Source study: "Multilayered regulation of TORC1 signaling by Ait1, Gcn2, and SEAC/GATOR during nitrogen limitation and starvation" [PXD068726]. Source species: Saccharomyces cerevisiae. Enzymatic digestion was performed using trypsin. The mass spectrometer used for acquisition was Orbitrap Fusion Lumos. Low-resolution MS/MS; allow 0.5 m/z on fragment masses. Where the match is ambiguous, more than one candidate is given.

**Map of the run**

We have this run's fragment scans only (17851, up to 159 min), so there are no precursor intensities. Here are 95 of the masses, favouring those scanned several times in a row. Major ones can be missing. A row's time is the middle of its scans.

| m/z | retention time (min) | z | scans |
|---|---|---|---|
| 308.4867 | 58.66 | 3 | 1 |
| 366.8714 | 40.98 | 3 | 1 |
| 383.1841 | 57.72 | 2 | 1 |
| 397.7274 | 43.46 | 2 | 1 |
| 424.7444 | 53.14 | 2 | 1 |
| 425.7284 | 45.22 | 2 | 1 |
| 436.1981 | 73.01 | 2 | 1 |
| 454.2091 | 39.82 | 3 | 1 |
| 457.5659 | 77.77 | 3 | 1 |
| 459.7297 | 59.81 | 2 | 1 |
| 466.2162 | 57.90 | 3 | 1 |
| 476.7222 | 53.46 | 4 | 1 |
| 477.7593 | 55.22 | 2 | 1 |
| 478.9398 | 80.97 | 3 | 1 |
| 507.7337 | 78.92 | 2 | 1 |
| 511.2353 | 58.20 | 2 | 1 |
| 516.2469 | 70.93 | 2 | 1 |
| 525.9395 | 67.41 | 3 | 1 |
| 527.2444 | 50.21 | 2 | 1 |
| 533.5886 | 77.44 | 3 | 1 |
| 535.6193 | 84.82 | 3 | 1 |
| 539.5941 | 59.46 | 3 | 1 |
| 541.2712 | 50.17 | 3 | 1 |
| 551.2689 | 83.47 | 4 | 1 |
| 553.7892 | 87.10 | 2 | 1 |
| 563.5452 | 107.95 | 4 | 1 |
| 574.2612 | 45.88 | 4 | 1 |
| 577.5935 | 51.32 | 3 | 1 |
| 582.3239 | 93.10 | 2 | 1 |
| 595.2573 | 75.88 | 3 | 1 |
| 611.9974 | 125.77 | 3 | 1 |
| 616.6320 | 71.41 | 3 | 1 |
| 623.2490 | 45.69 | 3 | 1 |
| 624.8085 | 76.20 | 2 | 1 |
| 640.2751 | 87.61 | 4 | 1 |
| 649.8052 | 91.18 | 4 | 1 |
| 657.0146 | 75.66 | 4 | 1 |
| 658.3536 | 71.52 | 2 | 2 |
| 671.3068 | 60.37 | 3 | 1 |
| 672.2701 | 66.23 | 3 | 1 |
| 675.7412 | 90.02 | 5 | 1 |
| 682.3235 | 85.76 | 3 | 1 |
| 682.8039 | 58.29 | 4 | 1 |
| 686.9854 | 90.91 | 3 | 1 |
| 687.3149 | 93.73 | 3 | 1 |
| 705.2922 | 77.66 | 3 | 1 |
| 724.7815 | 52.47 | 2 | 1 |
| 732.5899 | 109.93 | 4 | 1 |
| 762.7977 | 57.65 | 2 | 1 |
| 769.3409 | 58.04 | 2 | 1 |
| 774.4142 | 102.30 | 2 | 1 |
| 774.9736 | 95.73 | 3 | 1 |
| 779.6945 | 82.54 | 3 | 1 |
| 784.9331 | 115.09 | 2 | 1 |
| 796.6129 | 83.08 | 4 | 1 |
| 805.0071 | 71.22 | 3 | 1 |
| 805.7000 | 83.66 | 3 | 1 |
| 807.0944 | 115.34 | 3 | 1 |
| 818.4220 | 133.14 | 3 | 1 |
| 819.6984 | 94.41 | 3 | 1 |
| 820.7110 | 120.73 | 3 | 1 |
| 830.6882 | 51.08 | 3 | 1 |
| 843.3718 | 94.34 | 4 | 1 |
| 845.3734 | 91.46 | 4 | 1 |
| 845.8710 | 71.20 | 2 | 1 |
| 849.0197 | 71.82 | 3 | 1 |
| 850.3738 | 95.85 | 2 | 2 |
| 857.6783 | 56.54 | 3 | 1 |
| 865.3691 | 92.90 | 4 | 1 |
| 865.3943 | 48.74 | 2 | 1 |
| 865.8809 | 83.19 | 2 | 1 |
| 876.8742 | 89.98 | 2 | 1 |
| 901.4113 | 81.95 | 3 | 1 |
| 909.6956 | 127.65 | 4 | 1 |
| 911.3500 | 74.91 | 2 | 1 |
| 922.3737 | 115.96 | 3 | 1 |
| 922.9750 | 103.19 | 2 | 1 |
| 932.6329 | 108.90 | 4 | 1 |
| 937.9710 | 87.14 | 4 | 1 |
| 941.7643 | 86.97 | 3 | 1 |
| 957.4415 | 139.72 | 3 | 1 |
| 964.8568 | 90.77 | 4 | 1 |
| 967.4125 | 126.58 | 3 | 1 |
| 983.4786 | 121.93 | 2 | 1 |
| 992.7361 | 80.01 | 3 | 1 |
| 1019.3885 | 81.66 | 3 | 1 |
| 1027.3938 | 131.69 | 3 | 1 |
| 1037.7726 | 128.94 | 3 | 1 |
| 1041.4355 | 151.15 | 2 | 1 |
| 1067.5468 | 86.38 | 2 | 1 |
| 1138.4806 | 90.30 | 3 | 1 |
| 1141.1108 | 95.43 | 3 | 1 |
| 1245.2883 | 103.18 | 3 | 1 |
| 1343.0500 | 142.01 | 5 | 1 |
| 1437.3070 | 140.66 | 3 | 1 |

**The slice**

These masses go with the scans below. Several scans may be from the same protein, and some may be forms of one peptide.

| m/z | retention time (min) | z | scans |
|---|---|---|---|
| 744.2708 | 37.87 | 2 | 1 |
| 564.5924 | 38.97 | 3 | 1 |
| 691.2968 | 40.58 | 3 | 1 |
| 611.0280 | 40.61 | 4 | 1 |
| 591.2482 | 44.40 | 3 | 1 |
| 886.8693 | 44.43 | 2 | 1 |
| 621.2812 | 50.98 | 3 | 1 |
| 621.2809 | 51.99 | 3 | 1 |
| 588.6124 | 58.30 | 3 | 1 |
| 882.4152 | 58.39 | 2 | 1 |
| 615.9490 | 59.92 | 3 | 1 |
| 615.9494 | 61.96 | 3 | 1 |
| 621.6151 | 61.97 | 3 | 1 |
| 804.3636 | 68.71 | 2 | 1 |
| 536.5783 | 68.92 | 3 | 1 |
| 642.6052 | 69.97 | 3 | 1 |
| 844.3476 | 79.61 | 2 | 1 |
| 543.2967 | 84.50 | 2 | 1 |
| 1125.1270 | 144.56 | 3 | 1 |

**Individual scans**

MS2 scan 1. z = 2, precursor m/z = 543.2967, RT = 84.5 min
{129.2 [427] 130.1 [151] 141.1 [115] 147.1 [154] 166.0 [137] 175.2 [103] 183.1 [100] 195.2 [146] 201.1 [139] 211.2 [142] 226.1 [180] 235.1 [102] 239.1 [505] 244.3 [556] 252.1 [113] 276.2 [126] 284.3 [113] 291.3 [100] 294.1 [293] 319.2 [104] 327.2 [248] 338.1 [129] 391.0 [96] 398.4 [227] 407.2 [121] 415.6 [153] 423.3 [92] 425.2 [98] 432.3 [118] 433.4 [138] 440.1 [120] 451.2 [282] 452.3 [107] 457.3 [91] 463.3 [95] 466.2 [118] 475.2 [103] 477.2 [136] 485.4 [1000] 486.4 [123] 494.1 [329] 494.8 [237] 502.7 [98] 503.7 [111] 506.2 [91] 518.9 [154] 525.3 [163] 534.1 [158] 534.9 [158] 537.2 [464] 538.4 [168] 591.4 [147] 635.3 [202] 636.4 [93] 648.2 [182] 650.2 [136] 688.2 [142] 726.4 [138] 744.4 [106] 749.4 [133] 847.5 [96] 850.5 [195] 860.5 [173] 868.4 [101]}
Top candidate: HTVLPLT(+79.97)PK, 0.99
Protein: Protein phosphatase type 2A regulatory subunit RTS3 (RTS3, P53289)
Assigned peaks: 147.1 -> y1, 244.3 -> y2, 425.2 -> y3, 635.3 -> y5, 847.5 -> y7, 239.1 -> b2, 338.1 -> b3, 451.2 -> b4, 129.2 -> y1-H2O, 327.2 -> y3-H3PO4, 537.2 -> y5-H3PO4, 749.4 -> y7-H3PO4, 850.5 -> y8-H3PO4, 744.4 -> b7-H3PO4, 226.1 -> y2-H2O or b4²⁺, 494.1 -> precursor-H3PO4²⁺, 452.3 -> b4 iso1, 538.4 -> y5-H3PO4 iso1, 636.4 -> y5 iso1

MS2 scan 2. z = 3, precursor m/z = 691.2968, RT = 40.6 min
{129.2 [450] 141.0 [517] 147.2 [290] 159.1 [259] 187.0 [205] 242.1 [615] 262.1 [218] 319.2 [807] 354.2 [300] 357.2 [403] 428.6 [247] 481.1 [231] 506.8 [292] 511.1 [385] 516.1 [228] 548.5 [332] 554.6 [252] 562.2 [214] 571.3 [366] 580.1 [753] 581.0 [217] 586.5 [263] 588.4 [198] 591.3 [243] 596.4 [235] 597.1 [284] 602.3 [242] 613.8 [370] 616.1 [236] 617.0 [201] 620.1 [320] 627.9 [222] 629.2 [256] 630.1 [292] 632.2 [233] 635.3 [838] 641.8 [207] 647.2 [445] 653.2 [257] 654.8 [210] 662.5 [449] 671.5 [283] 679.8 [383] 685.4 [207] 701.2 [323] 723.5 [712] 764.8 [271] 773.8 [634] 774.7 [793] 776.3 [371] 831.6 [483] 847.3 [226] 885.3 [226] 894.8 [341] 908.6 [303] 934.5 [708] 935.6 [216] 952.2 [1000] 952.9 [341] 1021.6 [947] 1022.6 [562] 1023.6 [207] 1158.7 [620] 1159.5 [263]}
Top candidate: ADS(+79.97)GDTSSIHSSANNTKGDK, 0.90; ADSGDT(+79.97)SSIHSSANNTKGDK, 0.05
Too few site-determining ions to place the modification firmly.
Protein: Vacuolar protein sorting-associated protein 74 (VPS74, Q06385)
Assigned peaks for the leading candidate: 147.2 -> y1, 262.1 -> y2, 319.2 -> y3, 548.5 -> y5, 662.5 -> y6, 934.5 -> y9, 1021.6 -> y10, 511.1 -> y10²⁺, 1158.7 -> y11, 580.1 -> y11²⁺, 679.8 -> y13²⁺, 723.5 -> y14²⁺, 773.8 -> y15²⁺, 831.6 -> y16²⁺, 187.0 -> b2, 354.2 -> b3, 129.2 -> y1-H2O, 952.2 -> y19-H3PO4²⁺, 159.1 -> a2, 685.4 -> precursor-H2O³⁺, 935.6 -> y9 iso1, 1022.6 -> y10 iso1, 1159.5 -> y11 iso1

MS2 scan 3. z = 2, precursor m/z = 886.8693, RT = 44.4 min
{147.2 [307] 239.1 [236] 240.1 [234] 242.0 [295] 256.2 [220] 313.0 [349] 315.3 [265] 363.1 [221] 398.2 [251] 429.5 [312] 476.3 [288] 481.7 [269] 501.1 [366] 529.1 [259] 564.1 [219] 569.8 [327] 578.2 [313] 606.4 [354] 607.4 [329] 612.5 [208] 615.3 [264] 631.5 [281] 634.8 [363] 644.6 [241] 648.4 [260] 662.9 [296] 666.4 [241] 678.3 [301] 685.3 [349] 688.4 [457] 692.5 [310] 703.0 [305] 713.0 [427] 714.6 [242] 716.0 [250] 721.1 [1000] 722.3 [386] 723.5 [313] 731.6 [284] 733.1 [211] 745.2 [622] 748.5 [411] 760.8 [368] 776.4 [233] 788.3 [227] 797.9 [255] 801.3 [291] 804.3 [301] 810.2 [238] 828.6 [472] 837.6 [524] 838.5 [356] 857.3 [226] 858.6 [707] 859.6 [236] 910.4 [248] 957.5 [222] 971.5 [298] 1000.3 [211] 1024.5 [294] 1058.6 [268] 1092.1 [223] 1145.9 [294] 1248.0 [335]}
Top candidate: ADS(+79.97)GDTSSIHSSANNTK as its M+1 isotope, 0.50; ADSGDT(+79.97)SSIHSSANNTK as its M+1 isotope, 0.35; ADSGDTS(+79.97)SIHSSANNTK as its M+1 isotope, 0.10
Too few site-determining ions to place the modification firmly.
Protein: Vacuolar protein sorting-associated protein 74 (VPS74, Q06385)
Assigned peaks for the leading candidate: 147.2 -> y1, 476.3 -> y4, 858.6 -> y8, 971.5 -> y9, 1058.6 -> y10, 1145.9 -> y11, 801.3 -> b8, 569.8 -> b11²⁺, 256.2 -> b3-H3PO4, 313.0 -> b4-H3PO4, 837.6 -> precursor-H3PO4²⁺, 859.6 -> y8 iso1

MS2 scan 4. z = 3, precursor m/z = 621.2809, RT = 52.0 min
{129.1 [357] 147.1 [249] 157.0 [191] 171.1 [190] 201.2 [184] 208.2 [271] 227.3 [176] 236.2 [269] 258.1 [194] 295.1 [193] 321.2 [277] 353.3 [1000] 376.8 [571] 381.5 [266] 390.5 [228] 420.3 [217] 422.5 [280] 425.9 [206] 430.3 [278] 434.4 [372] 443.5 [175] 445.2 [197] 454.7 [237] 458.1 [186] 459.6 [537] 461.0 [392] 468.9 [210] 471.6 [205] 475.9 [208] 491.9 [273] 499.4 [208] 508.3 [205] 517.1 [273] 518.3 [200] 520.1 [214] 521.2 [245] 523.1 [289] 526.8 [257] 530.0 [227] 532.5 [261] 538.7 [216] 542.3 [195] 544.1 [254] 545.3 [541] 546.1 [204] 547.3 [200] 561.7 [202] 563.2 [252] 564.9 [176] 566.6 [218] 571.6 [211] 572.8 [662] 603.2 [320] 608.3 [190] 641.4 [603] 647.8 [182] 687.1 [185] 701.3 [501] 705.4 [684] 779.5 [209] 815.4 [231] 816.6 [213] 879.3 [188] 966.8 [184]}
Top candidate: RLSTSSS(+79.97)PSSSPM(+15.99)SAQR, 0.70; RLSTSS(+79.97)SPSSSPM(+15.99)SAQR, 0.15; RLSTSSSPS(+79.97)SSPM(+15.99)SAQR, 0.05
Too few site-determining ions to place the modification firmly.
Protein: Protein phosphatase type 2A regulatory subunit RTS3 (RTS3, P53289)
Assigned peaks for the leading candidate: 461.0 -> y4, 608.3 -> y5, 705.4 -> y6, 353.3 -> y6²⁺, 879.3 -> y8, 532.5 -> y10²⁺, 545.3 -> b5, 443.5 -> b9-H3PO4²⁺, 129.1 -> a1, 701.3 -> b13²⁺ or b7-H3PO4

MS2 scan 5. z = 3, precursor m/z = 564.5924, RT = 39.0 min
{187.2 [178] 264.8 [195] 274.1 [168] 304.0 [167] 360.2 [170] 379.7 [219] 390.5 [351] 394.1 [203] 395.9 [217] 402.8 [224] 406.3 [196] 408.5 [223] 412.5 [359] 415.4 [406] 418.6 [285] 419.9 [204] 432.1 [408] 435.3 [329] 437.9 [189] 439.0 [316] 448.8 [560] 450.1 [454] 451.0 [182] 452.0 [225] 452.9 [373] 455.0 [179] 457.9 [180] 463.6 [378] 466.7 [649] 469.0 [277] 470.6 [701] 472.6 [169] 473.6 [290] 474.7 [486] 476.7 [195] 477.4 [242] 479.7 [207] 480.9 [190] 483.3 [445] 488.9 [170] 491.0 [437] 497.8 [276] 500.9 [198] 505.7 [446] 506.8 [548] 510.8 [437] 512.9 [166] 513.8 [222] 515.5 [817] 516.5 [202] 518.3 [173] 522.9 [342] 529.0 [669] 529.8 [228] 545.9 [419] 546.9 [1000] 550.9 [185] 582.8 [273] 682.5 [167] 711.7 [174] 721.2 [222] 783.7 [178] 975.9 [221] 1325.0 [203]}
Top candidate: ADSGDTSSIHSSANNTK, 0.90
Protein: Vacuolar protein sorting-associated protein 74 (VPS74, Q06385)
Assigned peaks: 187.2 -> b2, 274.1 -> b3, 477.4 -> b10-H2O²⁺ or y9-H2O²⁺, 721.2 -> b8 or y7

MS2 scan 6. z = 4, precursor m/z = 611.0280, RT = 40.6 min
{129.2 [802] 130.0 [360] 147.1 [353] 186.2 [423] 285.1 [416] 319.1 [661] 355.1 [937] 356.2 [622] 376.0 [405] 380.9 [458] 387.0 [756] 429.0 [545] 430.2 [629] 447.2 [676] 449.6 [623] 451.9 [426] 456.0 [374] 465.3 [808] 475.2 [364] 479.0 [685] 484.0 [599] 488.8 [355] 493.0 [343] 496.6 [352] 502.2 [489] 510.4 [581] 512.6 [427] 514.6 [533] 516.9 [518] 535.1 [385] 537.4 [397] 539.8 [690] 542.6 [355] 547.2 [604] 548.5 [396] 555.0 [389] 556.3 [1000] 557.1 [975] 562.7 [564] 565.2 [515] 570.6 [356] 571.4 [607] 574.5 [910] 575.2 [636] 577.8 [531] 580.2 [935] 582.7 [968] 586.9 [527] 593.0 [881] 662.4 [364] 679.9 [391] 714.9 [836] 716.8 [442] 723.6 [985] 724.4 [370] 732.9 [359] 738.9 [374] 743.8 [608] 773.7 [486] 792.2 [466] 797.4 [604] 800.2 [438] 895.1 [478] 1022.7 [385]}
Relative to scan 2, the neutral mass is about 369.21 Da heavier. The peaks in common include scan 2's y1, y3, y6, y11²⁺, y13²⁺ and y14²⁺. Moved by the same mass: that scan's b2 to 556.3 (b5 here).
Top candidate: VNRADS(+79.97)GDTSSIHSSANNTKGDK, 0.65; VNRADSGDT(+79.97)SSIHSSANNTKGDK, 0.20; VNRADSGDTS(+79.97)SIHSSANNTKGDK, 0.10
Too few site-determining ions to place the modification firmly.
Protein: Vacuolar protein sorting-associated protein 74 (VPS74, Q06385)
Assigned peaks for the leading candidate: 147.1 -> y1, 319.1 -> y3, 447.2 -> y4, 662.4 -> y6, 580.2 -> y11²⁺, 679.9 -> y13²⁺, 723.6 -> y14²⁺, 556.3 -> b5, 586.9 -> precursor-H3PO4⁴⁺

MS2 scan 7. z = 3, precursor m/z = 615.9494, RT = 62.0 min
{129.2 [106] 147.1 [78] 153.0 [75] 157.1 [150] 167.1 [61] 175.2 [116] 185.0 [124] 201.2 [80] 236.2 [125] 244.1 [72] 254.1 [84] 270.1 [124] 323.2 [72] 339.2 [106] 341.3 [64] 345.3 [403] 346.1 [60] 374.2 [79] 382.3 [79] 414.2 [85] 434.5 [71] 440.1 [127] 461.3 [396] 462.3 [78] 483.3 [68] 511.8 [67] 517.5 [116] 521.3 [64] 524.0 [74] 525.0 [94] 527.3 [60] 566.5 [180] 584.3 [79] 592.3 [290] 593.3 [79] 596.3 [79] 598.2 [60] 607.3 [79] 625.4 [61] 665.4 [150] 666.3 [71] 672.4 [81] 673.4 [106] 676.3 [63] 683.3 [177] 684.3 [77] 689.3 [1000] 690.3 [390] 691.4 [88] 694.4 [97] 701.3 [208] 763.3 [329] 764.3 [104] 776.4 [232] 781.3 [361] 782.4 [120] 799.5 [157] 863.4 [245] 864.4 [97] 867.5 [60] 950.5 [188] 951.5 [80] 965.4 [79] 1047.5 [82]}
Top candidate: RLS(+79.97)TSSSPSSSPMSAQR, 0.75; RLST(+79.97)SSSPSSSPMSAQR, 0.10; RLSTS(+79.97)SSPSSSPMSAQR, 0.10
Too few site-determining ions to place the modification firmly.
Protein: Protein phosphatase type 2A regulatory subunit RTS3 (RTS3, P53289)
Assigned peaks for the leading candidate: 175.2 -> y1, 374.2 -> y3, 461.3 -> y4, 592.3 -> y5, 689.3 -> y6, 345.3 -> y6²⁺, 776.4 -> y7, 863.4 -> y8, 950.5 -> y9, 1047.5 -> y10, 625.4 -> b5, 799.5 -> b7, 157.1 -> y1-H2O, 672.4 -> y6-NH3, 339.2 -> b3-H3PO4, 521.3 -> b4-NH3, 607.3 -> b5-H2O, 701.3 -> b7-H3PO4, 781.3 -> b7-H2O, 965.4 -> b9-H2O, 483.3 -> b9-H2O²⁺, 763.3 -> b15-H2O²⁺, 129.2 -> a1, 462.3 -> y4 iso1, 593.3 -> y5 iso1, 690.3 -> y6 iso1, 864.4 -> y8 iso1, 951.5 -> y9 iso1

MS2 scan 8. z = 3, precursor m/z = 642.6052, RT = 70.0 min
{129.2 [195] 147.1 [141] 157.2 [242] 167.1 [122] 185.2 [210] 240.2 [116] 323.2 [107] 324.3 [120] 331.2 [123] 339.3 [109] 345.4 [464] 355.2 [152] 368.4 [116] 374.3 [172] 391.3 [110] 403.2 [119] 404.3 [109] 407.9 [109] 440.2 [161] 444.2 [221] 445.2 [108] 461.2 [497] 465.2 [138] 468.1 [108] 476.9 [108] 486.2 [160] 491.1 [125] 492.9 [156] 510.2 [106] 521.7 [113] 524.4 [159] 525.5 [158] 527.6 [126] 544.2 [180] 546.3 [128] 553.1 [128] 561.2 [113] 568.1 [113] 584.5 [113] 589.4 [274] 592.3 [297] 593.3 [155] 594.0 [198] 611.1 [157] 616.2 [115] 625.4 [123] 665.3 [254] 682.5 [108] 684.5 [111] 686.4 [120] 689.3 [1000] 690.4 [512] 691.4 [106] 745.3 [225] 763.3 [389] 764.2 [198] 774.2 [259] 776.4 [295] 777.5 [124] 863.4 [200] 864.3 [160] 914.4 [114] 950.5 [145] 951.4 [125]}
Top candidate: RLS(+79.97)TSSS(+79.97)PSSSPMSAQR, 0.25; RLS(+79.97)TSS(+79.97)SPSSSPMSAQR, 0.15; RLSTSS(+79.97)S(+79.97)PSSSPMSAQR, 0.15; RLSTS(+79.97)SS(+79.97)PSSSPMSAQR, 0.10
Too few site-determining ions to place the modification firmly.
Protein: Protein phosphatase type 2A regulatory subunit RTS3 (RTS3, P53289), if the peptide is right
Assigned peaks for the leading candidate: 374.3 -> y3, 461.2 -> y4, 592.3 -> y5, 689.3 -> y6, 345.4 -> y6²⁺, 776.4 -> y7, 863.4 -> y8, 950.5 -> y9, 524.4 -> y10²⁺, 745.3 -> y14²⁺, 157.2 -> y1-H2O, 444.2 -> y4-NH3, 339.3 -> b3-H3PO4, 391.3 -> b7-H3PO4²⁺, 684.5 -> b13-H3PO4²⁺, 763.3 -> b15-H3PO4²⁺, 593.3 -> y5 iso1, 690.4 -> y6 iso1, 777.5 -> y7 iso1

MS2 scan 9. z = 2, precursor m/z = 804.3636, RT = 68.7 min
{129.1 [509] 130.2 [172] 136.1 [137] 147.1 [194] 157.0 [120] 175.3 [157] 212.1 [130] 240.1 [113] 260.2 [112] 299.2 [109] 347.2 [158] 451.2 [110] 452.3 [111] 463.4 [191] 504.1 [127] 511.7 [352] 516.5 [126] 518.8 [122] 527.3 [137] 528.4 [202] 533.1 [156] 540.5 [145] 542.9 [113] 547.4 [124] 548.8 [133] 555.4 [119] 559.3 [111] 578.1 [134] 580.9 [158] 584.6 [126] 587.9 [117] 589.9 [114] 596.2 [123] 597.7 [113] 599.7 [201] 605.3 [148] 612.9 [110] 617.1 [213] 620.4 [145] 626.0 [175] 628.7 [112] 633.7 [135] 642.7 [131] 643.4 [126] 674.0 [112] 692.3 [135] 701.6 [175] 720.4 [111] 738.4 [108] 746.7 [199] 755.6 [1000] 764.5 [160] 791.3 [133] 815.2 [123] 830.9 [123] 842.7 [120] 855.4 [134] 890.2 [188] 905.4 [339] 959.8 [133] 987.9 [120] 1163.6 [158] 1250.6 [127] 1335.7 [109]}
Top candidate: RSS(+79.97)NYSLDGSNSLK, 0.45; RS(+79.97)SNYSLDGSNSLK, 0.35; RSSNYS(+79.97)LDGSNSLK, 0.15
Too few site-determining ions to place the modification firmly.
Protein: Protein phosphatase type 2A regulatory subunit RTS3 (RTS3, P53289)
Assigned peaks for the leading candidate: 147.1 -> y1, 260.2 -> y2, 347.2 -> y3, 605.3 -> y6, 720.4 -> y7, 905.4 -> b8-H3PO4, 1163.6 -> b11-H3PO4, 1250.6 -> b12-H3PO4, 129.1 -> a1, 755.6 -> precursor-H3PO4²⁺, 136.1 -> Y immonium

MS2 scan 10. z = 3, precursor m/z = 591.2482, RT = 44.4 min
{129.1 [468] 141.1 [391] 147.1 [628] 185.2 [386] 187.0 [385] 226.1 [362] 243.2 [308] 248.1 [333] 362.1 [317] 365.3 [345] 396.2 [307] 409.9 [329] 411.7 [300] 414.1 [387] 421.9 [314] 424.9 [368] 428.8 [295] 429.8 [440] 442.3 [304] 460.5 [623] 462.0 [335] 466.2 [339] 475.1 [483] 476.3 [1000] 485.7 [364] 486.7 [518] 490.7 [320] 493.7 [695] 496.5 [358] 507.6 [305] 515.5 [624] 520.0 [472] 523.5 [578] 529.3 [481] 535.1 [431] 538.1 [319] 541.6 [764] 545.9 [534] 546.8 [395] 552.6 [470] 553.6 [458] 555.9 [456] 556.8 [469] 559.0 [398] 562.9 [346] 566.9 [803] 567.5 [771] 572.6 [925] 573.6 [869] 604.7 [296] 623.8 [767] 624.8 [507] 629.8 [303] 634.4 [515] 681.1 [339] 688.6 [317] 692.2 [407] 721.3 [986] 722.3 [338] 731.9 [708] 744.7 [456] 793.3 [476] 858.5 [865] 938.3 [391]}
Against scan 2, the neutral mass is about 300.15 Da lighter. The peaks in common include scan 2's b2 and y1. Moved by the same mass: scan 2's y5 to 248.1 (y2 here), y6 to 362.1 (y3 here), y9 to 634.4 (y6 here), y10 to 721.3 (y7 here), y11 to 858.5 (y8 here).
Top candidate: ADS(+79.97)GDTSSIHSSANNTK, 0.85
Protein: Vacuolar protein sorting-associated protein 74 (VPS74, Q06385)
Assigned peaks: 147.1 -> y1, 248.1 -> y2, 362.1 -> y3, 476.3 -> y4, 634.4 -> y6, 721.3 -> y7, 858.5 -> y8, 429.8 -> y8²⁺, 623.8 -> y12²⁺, 187.0 -> b2, 129.1 -> y1-H2O, 559.0 -> precursor-H3PO4³⁺, 722.3 -> y7 iso1

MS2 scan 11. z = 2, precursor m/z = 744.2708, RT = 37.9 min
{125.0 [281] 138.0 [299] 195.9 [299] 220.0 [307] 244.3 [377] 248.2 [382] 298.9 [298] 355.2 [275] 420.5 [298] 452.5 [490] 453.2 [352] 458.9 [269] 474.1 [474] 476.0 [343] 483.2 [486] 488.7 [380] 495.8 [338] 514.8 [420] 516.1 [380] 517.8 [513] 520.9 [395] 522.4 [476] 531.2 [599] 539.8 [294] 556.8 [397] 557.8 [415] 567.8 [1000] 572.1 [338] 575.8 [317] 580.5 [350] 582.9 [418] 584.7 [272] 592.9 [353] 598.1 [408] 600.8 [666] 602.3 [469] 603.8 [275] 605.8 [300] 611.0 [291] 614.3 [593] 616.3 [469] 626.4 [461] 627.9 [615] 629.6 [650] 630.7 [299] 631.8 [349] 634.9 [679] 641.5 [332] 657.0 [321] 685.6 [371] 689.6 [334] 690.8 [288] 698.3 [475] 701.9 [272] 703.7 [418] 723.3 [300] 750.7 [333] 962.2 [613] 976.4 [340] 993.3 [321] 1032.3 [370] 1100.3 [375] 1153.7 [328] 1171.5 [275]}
Top candidate: SC(+57.02)SC(+57.02)PTGC(+57.02)NSDDK, 0.90
Protein: Copper metallothionein 1-1 (CUP1-1, P0CX80)
Assigned peaks: 993.3 -> y9, 1153.7 -> y10, 248.2 -> b2, 220.0 -> a2

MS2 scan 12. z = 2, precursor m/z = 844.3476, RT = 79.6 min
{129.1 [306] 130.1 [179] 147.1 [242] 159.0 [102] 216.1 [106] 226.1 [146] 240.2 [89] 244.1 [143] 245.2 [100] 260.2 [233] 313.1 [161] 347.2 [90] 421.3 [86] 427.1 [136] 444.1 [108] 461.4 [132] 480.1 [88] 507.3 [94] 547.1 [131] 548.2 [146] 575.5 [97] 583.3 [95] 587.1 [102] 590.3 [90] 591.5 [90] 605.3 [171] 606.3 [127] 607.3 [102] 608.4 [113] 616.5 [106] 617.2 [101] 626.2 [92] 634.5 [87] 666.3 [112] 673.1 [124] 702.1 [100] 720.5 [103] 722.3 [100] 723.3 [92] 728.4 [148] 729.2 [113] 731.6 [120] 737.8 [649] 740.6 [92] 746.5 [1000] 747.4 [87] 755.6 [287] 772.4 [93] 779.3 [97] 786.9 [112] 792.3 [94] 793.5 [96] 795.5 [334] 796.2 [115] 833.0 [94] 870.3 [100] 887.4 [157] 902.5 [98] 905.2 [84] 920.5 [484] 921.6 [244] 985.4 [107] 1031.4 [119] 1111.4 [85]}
Top candidate: RS(+79.97)SNYS(+79.97)LDGSNSLK, 0.50; RSS(+79.97)NYS(+79.97)LDGSNSLK, 0.30; RS(+79.97)SNY(+79.97)SLDGSNSLK, 0.05
Too few site-determining ions to place the modification firmly.
Protein: Protein phosphatase type 2A regulatory subunit RTS3 (RTS3, P53289)
Assigned peaks for the leading candidate: 147.1 -> y1, 260.2 -> y2, 347.2 -> y3, 461.4 -> y4, 548.2 -> y5, 605.3 -> y6, 720.5 -> y7, 902.5 -> y9-H3PO4, 226.1 -> b2-H3PO4, 313.1 -> b3-H3PO4, 427.1 -> b4-H3PO4, 590.3 -> b5-H3PO4, 870.3 -> b7-H3PO4, 985.4 -> b8-H3PO4, 129.1 -> a1, 795.5 -> precursor-H3PO4²⁺

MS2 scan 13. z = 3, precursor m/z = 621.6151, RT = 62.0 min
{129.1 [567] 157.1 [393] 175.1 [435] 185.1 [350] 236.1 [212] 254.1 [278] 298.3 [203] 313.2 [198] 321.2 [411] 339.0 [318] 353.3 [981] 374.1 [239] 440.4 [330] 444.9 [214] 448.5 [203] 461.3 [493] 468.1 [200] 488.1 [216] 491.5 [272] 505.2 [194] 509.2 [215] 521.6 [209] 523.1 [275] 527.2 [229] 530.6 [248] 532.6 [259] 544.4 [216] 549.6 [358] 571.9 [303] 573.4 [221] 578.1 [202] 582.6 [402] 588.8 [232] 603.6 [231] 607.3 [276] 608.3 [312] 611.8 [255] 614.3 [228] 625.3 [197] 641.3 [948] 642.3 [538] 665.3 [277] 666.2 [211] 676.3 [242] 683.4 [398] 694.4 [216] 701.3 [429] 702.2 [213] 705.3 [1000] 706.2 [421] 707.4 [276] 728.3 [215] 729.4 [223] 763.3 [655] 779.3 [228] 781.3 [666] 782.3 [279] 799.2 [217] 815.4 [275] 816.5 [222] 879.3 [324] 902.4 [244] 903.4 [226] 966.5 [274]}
Top candidate: RLS(+79.97)TSSSPSSSPM(+15.99)SAQR as its M+1 isotope, 0.75; RLST(+79.97)SSSPSSSPM(+15.99)SAQR as its M+1 isotope, 0.10; RLSTS(+79.97)SSPSSSPM(+15.99)SAQR as its M+1 isotope, 0.10
Too few site-determining ions to place the modification firmly.
Protein: Protein phosphatase type 2A regulatory subunit RTS3 (RTS3, P53289)
Assigned peaks for the leading candidate: 175.1 -> y1, 374.1 -> y3, 461.3 -> y4, 608.3 -> y5, 705.3 -> y6, 353.3 -> y6²⁺, 879.3 -> y8, 440.4 -> y8²⁺, 966.5 -> y9, 625.3 -> b5, 313.2 -> b5²⁺, 799.2 -> b7, 157.1 -> y1-H2O, 607.3 -> b5-H2O, 614.3 -> b6-H3PO4, 694.4 -> b6-H2O, 781.3 -> b7-H2O, 129.1 -> a1, 701.3 -> b13²⁺ or b7-H3PO4, 588.8 -> precursor-H3PO4³⁺, 706.2 -> y6 iso1

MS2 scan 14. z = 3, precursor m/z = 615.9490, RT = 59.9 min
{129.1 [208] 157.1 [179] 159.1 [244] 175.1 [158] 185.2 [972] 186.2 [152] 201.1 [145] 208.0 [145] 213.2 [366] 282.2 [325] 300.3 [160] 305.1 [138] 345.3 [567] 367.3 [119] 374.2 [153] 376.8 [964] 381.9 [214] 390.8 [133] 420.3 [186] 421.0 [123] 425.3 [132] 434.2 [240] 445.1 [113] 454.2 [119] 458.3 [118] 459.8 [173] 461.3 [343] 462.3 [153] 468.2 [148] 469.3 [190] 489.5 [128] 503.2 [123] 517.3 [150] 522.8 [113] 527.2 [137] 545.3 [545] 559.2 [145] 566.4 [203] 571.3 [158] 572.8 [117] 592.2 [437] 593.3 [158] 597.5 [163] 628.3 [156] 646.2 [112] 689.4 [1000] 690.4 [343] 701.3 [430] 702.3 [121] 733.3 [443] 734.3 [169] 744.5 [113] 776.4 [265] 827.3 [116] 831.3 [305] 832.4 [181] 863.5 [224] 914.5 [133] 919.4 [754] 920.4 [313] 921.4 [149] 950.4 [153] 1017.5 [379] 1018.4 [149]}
Top candidate: RLSTSSS(+79.97)PSSSPMSAQR, 0.60; RLSTSS(+79.97)SPSSSPMSAQR, 0.30; RLSTSSSPS(+79.97)SSPMSAQR, 0.05
Too few site-determining ions to place the modification firmly.
Protein: Protein phosphatase type 2A regulatory subunit RTS3 (RTS3, P53289)
Assigned peaks for the leading candidate: 175.1 -> y1, 374.2 -> y3, 461.3 -> y4, 592.2 -> y5, 689.4 -> y6, 345.3 -> y6²⁺, 776.4 -> y7, 863.5 -> y8, 950.4 -> y9, 458.3 -> b4, 545.3 -> b5, 157.1 -> y1-H2O, 701.3 -> b7-H3PO4, 827.3 -> b16-H2O²⁺, 129.1 -> a1, 517.3 -> a5, 593.3 -> y5 iso1, 690.4 -> y6 iso1, 702.3 -> b7-H3PO4 iso1

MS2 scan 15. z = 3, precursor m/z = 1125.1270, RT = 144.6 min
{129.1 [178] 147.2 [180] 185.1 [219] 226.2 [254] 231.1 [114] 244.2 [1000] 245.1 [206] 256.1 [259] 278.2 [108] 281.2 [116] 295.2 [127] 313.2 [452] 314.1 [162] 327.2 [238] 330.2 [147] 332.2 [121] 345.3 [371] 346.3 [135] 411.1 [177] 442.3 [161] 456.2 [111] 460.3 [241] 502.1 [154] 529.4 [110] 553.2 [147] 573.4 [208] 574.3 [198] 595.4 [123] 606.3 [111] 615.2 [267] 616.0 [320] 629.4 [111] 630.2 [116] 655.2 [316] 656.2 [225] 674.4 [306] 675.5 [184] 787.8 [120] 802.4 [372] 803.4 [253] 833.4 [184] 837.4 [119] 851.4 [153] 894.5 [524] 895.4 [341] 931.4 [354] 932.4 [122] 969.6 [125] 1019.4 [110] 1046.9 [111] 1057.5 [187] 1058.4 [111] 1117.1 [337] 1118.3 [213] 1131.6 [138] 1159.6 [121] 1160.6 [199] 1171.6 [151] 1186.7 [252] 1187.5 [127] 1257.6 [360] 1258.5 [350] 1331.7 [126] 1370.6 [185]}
Top candidate: RSS(+79.97)PFFEGES(+79.97)AILDDDDC(+57.02)NYGYTLDTPK as its M+1 isotope, 0.90; RS(+79.97)SPFFEGES(+79.97)AILDDDDC(+57.02)NYGYTLDTPK as its M+1 isotope, 0.05
Too few site-determining ions to place the modification firmly.
Protein: Protein phosphatase type 2A regulatory subunit RTS3 (RTS3, P53289)
Assigned peaks for the leading candidate: 147.2 -> y1, 345.3 -> y3, 460.3 -> y4, 573.4 -> y5, 674.4 -> y6, 837.4 -> y7, 894.5 -> y8, 1057.5 -> y9, 529.4 -> y9²⁺, 1171.6 -> y10, 1331.7 -> y11, 411.1 -> b3, 655.2 -> b5, 802.4 -> b6, 931.4 -> b7, 327.2 -> y3-H2O, 442.3 -> y4-H2O, 313.2 -> b3-H3PO4, 833.4 -> b7-H3PO4, 1019.4 -> b9-H3PO4, 1257.6 -> b11-H3PO4, 629.4 -> b11-H3PO4²⁺, 1370.6 -> b12-H3PO4, 129.1 -> a1 or y1-H2O, 226.2 -> y2-H2O or b2-H2O, 244.2 -> y2 or b2, 895.4 -> y8 iso1, 932.4 -> b7 iso1, 1058.4 -> y9 iso1, 1258.5 -> b11-H3PO4 iso1

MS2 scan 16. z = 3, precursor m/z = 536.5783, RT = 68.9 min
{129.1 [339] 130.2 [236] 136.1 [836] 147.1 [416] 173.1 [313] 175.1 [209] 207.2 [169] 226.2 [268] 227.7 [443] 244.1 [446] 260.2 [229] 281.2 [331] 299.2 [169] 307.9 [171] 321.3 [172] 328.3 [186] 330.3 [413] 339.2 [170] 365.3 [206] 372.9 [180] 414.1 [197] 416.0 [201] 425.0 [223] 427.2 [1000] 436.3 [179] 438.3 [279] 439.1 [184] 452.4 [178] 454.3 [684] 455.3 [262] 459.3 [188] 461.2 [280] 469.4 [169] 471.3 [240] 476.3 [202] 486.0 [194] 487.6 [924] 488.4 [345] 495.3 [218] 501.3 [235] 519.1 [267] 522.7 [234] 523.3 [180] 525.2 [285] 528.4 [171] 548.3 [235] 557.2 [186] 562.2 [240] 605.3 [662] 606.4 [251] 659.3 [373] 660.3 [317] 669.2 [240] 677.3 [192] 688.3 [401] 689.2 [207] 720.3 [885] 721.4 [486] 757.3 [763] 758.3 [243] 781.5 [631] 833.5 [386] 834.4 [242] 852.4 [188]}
Top candidate: RSS(+79.97)NYSLDGSNSLK, 0.70; RS(+79.97)SNYSLDGSNSLK, 0.30
Too few site-determining ions to place the modification firmly.
Protein: Protein phosphatase type 2A regulatory subunit RTS3 (RTS3, P53289)
Assigned peaks for the leading candidate: 147.1 -> y1, 260.2 -> y2, 548.3 -> y5, 605.3 -> y6, 720.3 -> y7, 833.5 -> y8, 244.1 -> b2, 525.2 -> b4, 688.3 -> b5, 226.2 -> b2-H2O, 427.2 -> b4-H3PO4, 757.3 -> b6-H2O, 339.2 -> b6-H3PO4²⁺, 129.1 -> a1 or y1-H2O, 461.2 -> y4 or y9²⁺, 677.3 -> b6-H3PO4 or y13-H3PO4²⁺, 136.1 -> Y immonium, 606.4 -> y6 iso1, 689.2 -> b5 iso1, 721.4 -> y7 iso1, 758.3 -> b6-H2O iso1, 834.4 -> y8 iso1

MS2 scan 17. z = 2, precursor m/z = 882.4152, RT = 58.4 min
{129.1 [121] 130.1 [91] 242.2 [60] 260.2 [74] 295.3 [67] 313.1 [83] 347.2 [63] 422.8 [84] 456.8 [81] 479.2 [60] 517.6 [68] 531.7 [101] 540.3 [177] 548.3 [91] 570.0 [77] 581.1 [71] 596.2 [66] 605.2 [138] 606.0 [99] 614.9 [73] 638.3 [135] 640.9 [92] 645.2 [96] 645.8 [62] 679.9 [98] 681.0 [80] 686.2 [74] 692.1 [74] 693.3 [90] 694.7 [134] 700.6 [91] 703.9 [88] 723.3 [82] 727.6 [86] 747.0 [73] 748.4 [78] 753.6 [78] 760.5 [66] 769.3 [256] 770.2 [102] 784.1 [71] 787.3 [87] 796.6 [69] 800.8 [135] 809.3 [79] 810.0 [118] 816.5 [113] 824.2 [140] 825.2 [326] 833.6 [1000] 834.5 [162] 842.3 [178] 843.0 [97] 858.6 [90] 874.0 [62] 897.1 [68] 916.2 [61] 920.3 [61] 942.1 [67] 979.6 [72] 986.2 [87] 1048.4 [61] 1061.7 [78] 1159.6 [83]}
Top candidate: RRS(+79.97)SNYSLDGSNSLK, 0.40; RRSS(+79.97)NYSLDGSNSLK, 0.35; RRSSNYS(+79.97)LDGSNSLK, 0.15
Too few site-determining ions to place the modification firmly.
Protein: Protein phosphatase type 2A regulatory subunit RTS3 (RTS3, P53289)
Assigned peaks for the leading candidate: 260.2 -> y2, 347.2 -> y3, 548.3 -> y5, 605.2 -> y6, 920.3 -> y9, 313.1 -> b2, 1159.6 -> b9, 242.2 -> y2-H2O, 295.3 -> b2-H2O, 1061.7 -> b9-H3PO4, 703.9 -> b13-H3PO4²⁺, 760.5 -> b14-H3PO4²⁺, 129.1 -> a1 or y1-H2O, 816.5 -> a6 or y8-NH3

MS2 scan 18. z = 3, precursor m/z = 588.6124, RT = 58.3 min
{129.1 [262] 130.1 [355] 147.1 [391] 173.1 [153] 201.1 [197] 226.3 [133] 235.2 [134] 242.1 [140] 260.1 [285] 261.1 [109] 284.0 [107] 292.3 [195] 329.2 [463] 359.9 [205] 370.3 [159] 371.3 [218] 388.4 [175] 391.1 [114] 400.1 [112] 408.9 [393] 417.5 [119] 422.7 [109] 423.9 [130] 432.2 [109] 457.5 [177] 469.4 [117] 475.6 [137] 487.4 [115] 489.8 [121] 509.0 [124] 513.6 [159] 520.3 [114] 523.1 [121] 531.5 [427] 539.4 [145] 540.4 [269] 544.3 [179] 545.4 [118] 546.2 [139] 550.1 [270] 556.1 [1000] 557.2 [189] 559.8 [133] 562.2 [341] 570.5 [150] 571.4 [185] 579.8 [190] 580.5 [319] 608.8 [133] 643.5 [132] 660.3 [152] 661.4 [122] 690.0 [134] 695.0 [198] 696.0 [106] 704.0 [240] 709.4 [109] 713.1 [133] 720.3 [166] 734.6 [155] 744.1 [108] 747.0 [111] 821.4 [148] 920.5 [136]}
Top candidate: RRSS(+79.97)NYSLDGSNSLK, 0.70; RRS(+79.97)SNYSLDGSNSLK, 0.25
Too few site-determining ions to place the modification firmly.
Protein: Protein phosphatase type 2A regulatory subunit RTS3 (RTS3, P53289)
Assigned peaks for the leading candidate: 147.1 -> y1, 260.1 -> y2, 720.3 -> y7, 920.5 -> y9, 400.1 -> b3, 422.7 -> b6²⁺, 580.5 -> b9²⁺, 608.8 -> b10²⁺, 709.4 -> b12²⁺, 242.1 -> y2-H2O, 329.2 -> y3-H2O, 235.2 -> b4-H3PO4²⁺, 292.3 -> b5-H3PO4²⁺, 531.5 -> b9-H3PO4²⁺, 559.8 -> b10-H3PO4²⁺, 660.3 -> b12-H3PO4²⁺, 704.0 -> b13-H3PO4²⁺, 129.1 -> a1 or y1-H2O, 417.5 -> y8²⁺ or b7-H3PO4²⁺, 556.1 -> precursor-H3PO4³⁺

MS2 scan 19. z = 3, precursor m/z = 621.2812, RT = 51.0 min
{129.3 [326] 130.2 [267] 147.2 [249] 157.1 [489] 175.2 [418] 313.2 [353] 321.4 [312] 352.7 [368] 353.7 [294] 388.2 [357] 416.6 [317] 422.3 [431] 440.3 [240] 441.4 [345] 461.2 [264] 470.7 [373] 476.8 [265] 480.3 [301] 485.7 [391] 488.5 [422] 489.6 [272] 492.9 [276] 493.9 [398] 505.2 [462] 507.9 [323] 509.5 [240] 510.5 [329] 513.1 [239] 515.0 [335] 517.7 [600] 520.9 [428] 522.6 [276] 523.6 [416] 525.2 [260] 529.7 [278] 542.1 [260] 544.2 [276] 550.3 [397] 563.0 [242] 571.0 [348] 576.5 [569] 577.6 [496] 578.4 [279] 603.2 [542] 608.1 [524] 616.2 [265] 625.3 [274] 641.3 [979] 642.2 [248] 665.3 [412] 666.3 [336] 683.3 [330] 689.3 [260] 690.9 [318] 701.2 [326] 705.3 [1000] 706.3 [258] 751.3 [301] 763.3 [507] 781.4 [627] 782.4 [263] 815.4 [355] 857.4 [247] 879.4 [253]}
Top candidate: RLS(+79.97)TSSSPSSSPM(+15.99)SAQR, 0.35; RLSTS(+79.97)SSPSSSPM(+15.99)SAQR, 0.20; RLSTSSS(+79.97)PSSSPM(+15.99)SAQR, 0.15; RLST(+79.97)SSSPSSSPM(+15.99)SAQR, 0.10
Too few site-determining ions to place the modification firmly.
Protein: Protein phosphatase type 2A regulatory subunit RTS3 (RTS3, P53289), if the peptide is right
Assigned peaks for the leading candidate: 175.2 -> y1, 461.2 -> y4, 608.1 -> y5, 705.3 -> y6, 879.4 -> y8, 625.3 -> b5, 313.2 -> b5²⁺, 701.2 -> b13²⁺, 157.1 -> y1-H2O, 440.3 -> y8²⁺ or b4-H3PO4, 706.3 -> y6 iso1

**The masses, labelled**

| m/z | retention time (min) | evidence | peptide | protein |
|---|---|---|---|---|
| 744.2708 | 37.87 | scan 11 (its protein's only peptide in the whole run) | SC(+57.02)SC(+57.02)PTGC(+57.02)NSDDK | CUP1-1 (rests on one peptide) |
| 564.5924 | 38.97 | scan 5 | ADSGDTSSIHSSANNTK | VPS74 |
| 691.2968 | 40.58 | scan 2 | ADS(+79.97)GDTSSIHSSANNTKGDK (site uncertain) | VPS74 |
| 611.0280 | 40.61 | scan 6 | VNRADS(+79.97)GDTSSIHSSANNTKGDK (site uncertain) | VPS74 |
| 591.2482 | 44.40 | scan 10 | ADS(+79.97)GDTSSIHSSANNTK | VPS74 |
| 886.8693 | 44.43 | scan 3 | ADS(+79.97)GDTSSIHSSANNTK as its M+1 isotope (site uncertain) | VPS74 |
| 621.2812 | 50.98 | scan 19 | RLS(+79.97)TSSSPSSSPM(+15.99)SAQR (only a guess) | RTS3, if the peptide is right |
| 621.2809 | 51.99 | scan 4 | RLSTSSS(+79.97)PSSSPM(+15.99)SAQR (site uncertain) | RTS3 |
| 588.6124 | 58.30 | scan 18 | RRSS(+79.97)NYSLDGSNSLK (site uncertain) | RTS3 |
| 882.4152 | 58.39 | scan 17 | RRS(+79.97)SNYSLDGSNSLK (site uncertain) | RTS3 |
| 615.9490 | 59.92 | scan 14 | RLSTSSS(+79.97)PSSSPMSAQR (site uncertain) | RTS3 |
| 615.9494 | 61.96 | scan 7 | RLS(+79.97)TSSSPSSSPMSAQR (site uncertain) | RTS3 |
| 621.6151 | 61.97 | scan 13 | RLS(+79.97)TSSSPSSSPM(+15.99)SAQR as its M+1 isotope (site uncertain) | RTS3 |
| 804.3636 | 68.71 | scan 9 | RSS(+79.97)NYSLDGSNSLK (site uncertain) | RTS3 |
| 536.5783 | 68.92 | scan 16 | RSS(+79.97)NYSLDGSNSLK (site uncertain) | RTS3 |
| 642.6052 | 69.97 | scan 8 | RLS(+79.97)TSSS(+79.97)PSSSPMSAQR (only a guess) | RTS3, if the peptide is right |
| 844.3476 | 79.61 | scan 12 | RS(+79.97)SNYS(+79.97)LDGSNSLK (site uncertain) | RTS3 |
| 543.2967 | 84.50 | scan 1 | HTVLPLT(+79.97)PK | RTS3 |
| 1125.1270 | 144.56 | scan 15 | RSS(+79.97)PFFEGES(+79.97)AILDDDDC(+57.02)NYGYTLDTPK as its M+1 isotope (site uncertain) | RTS3 |

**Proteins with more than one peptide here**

- Scans 1, 4, 7, 9, 12, 13, 14, 15, 16, 17 and 18: 5 peptides of Protein phosphatase type 2A regulatory subunit RTS3 (RTS3, P53289). These scans cover residues 45-61, 109-136, 146-154 and 235-249 of its 263 residues. Scans 8 and 19 may belong here too.
- Scans 2, 3, 5, 6 and 10: 3 peptides of Vacuolar protein sorting-associated protein 74 (VPS74, Q06385). These scans cover residues 9-31 of its 345 residues.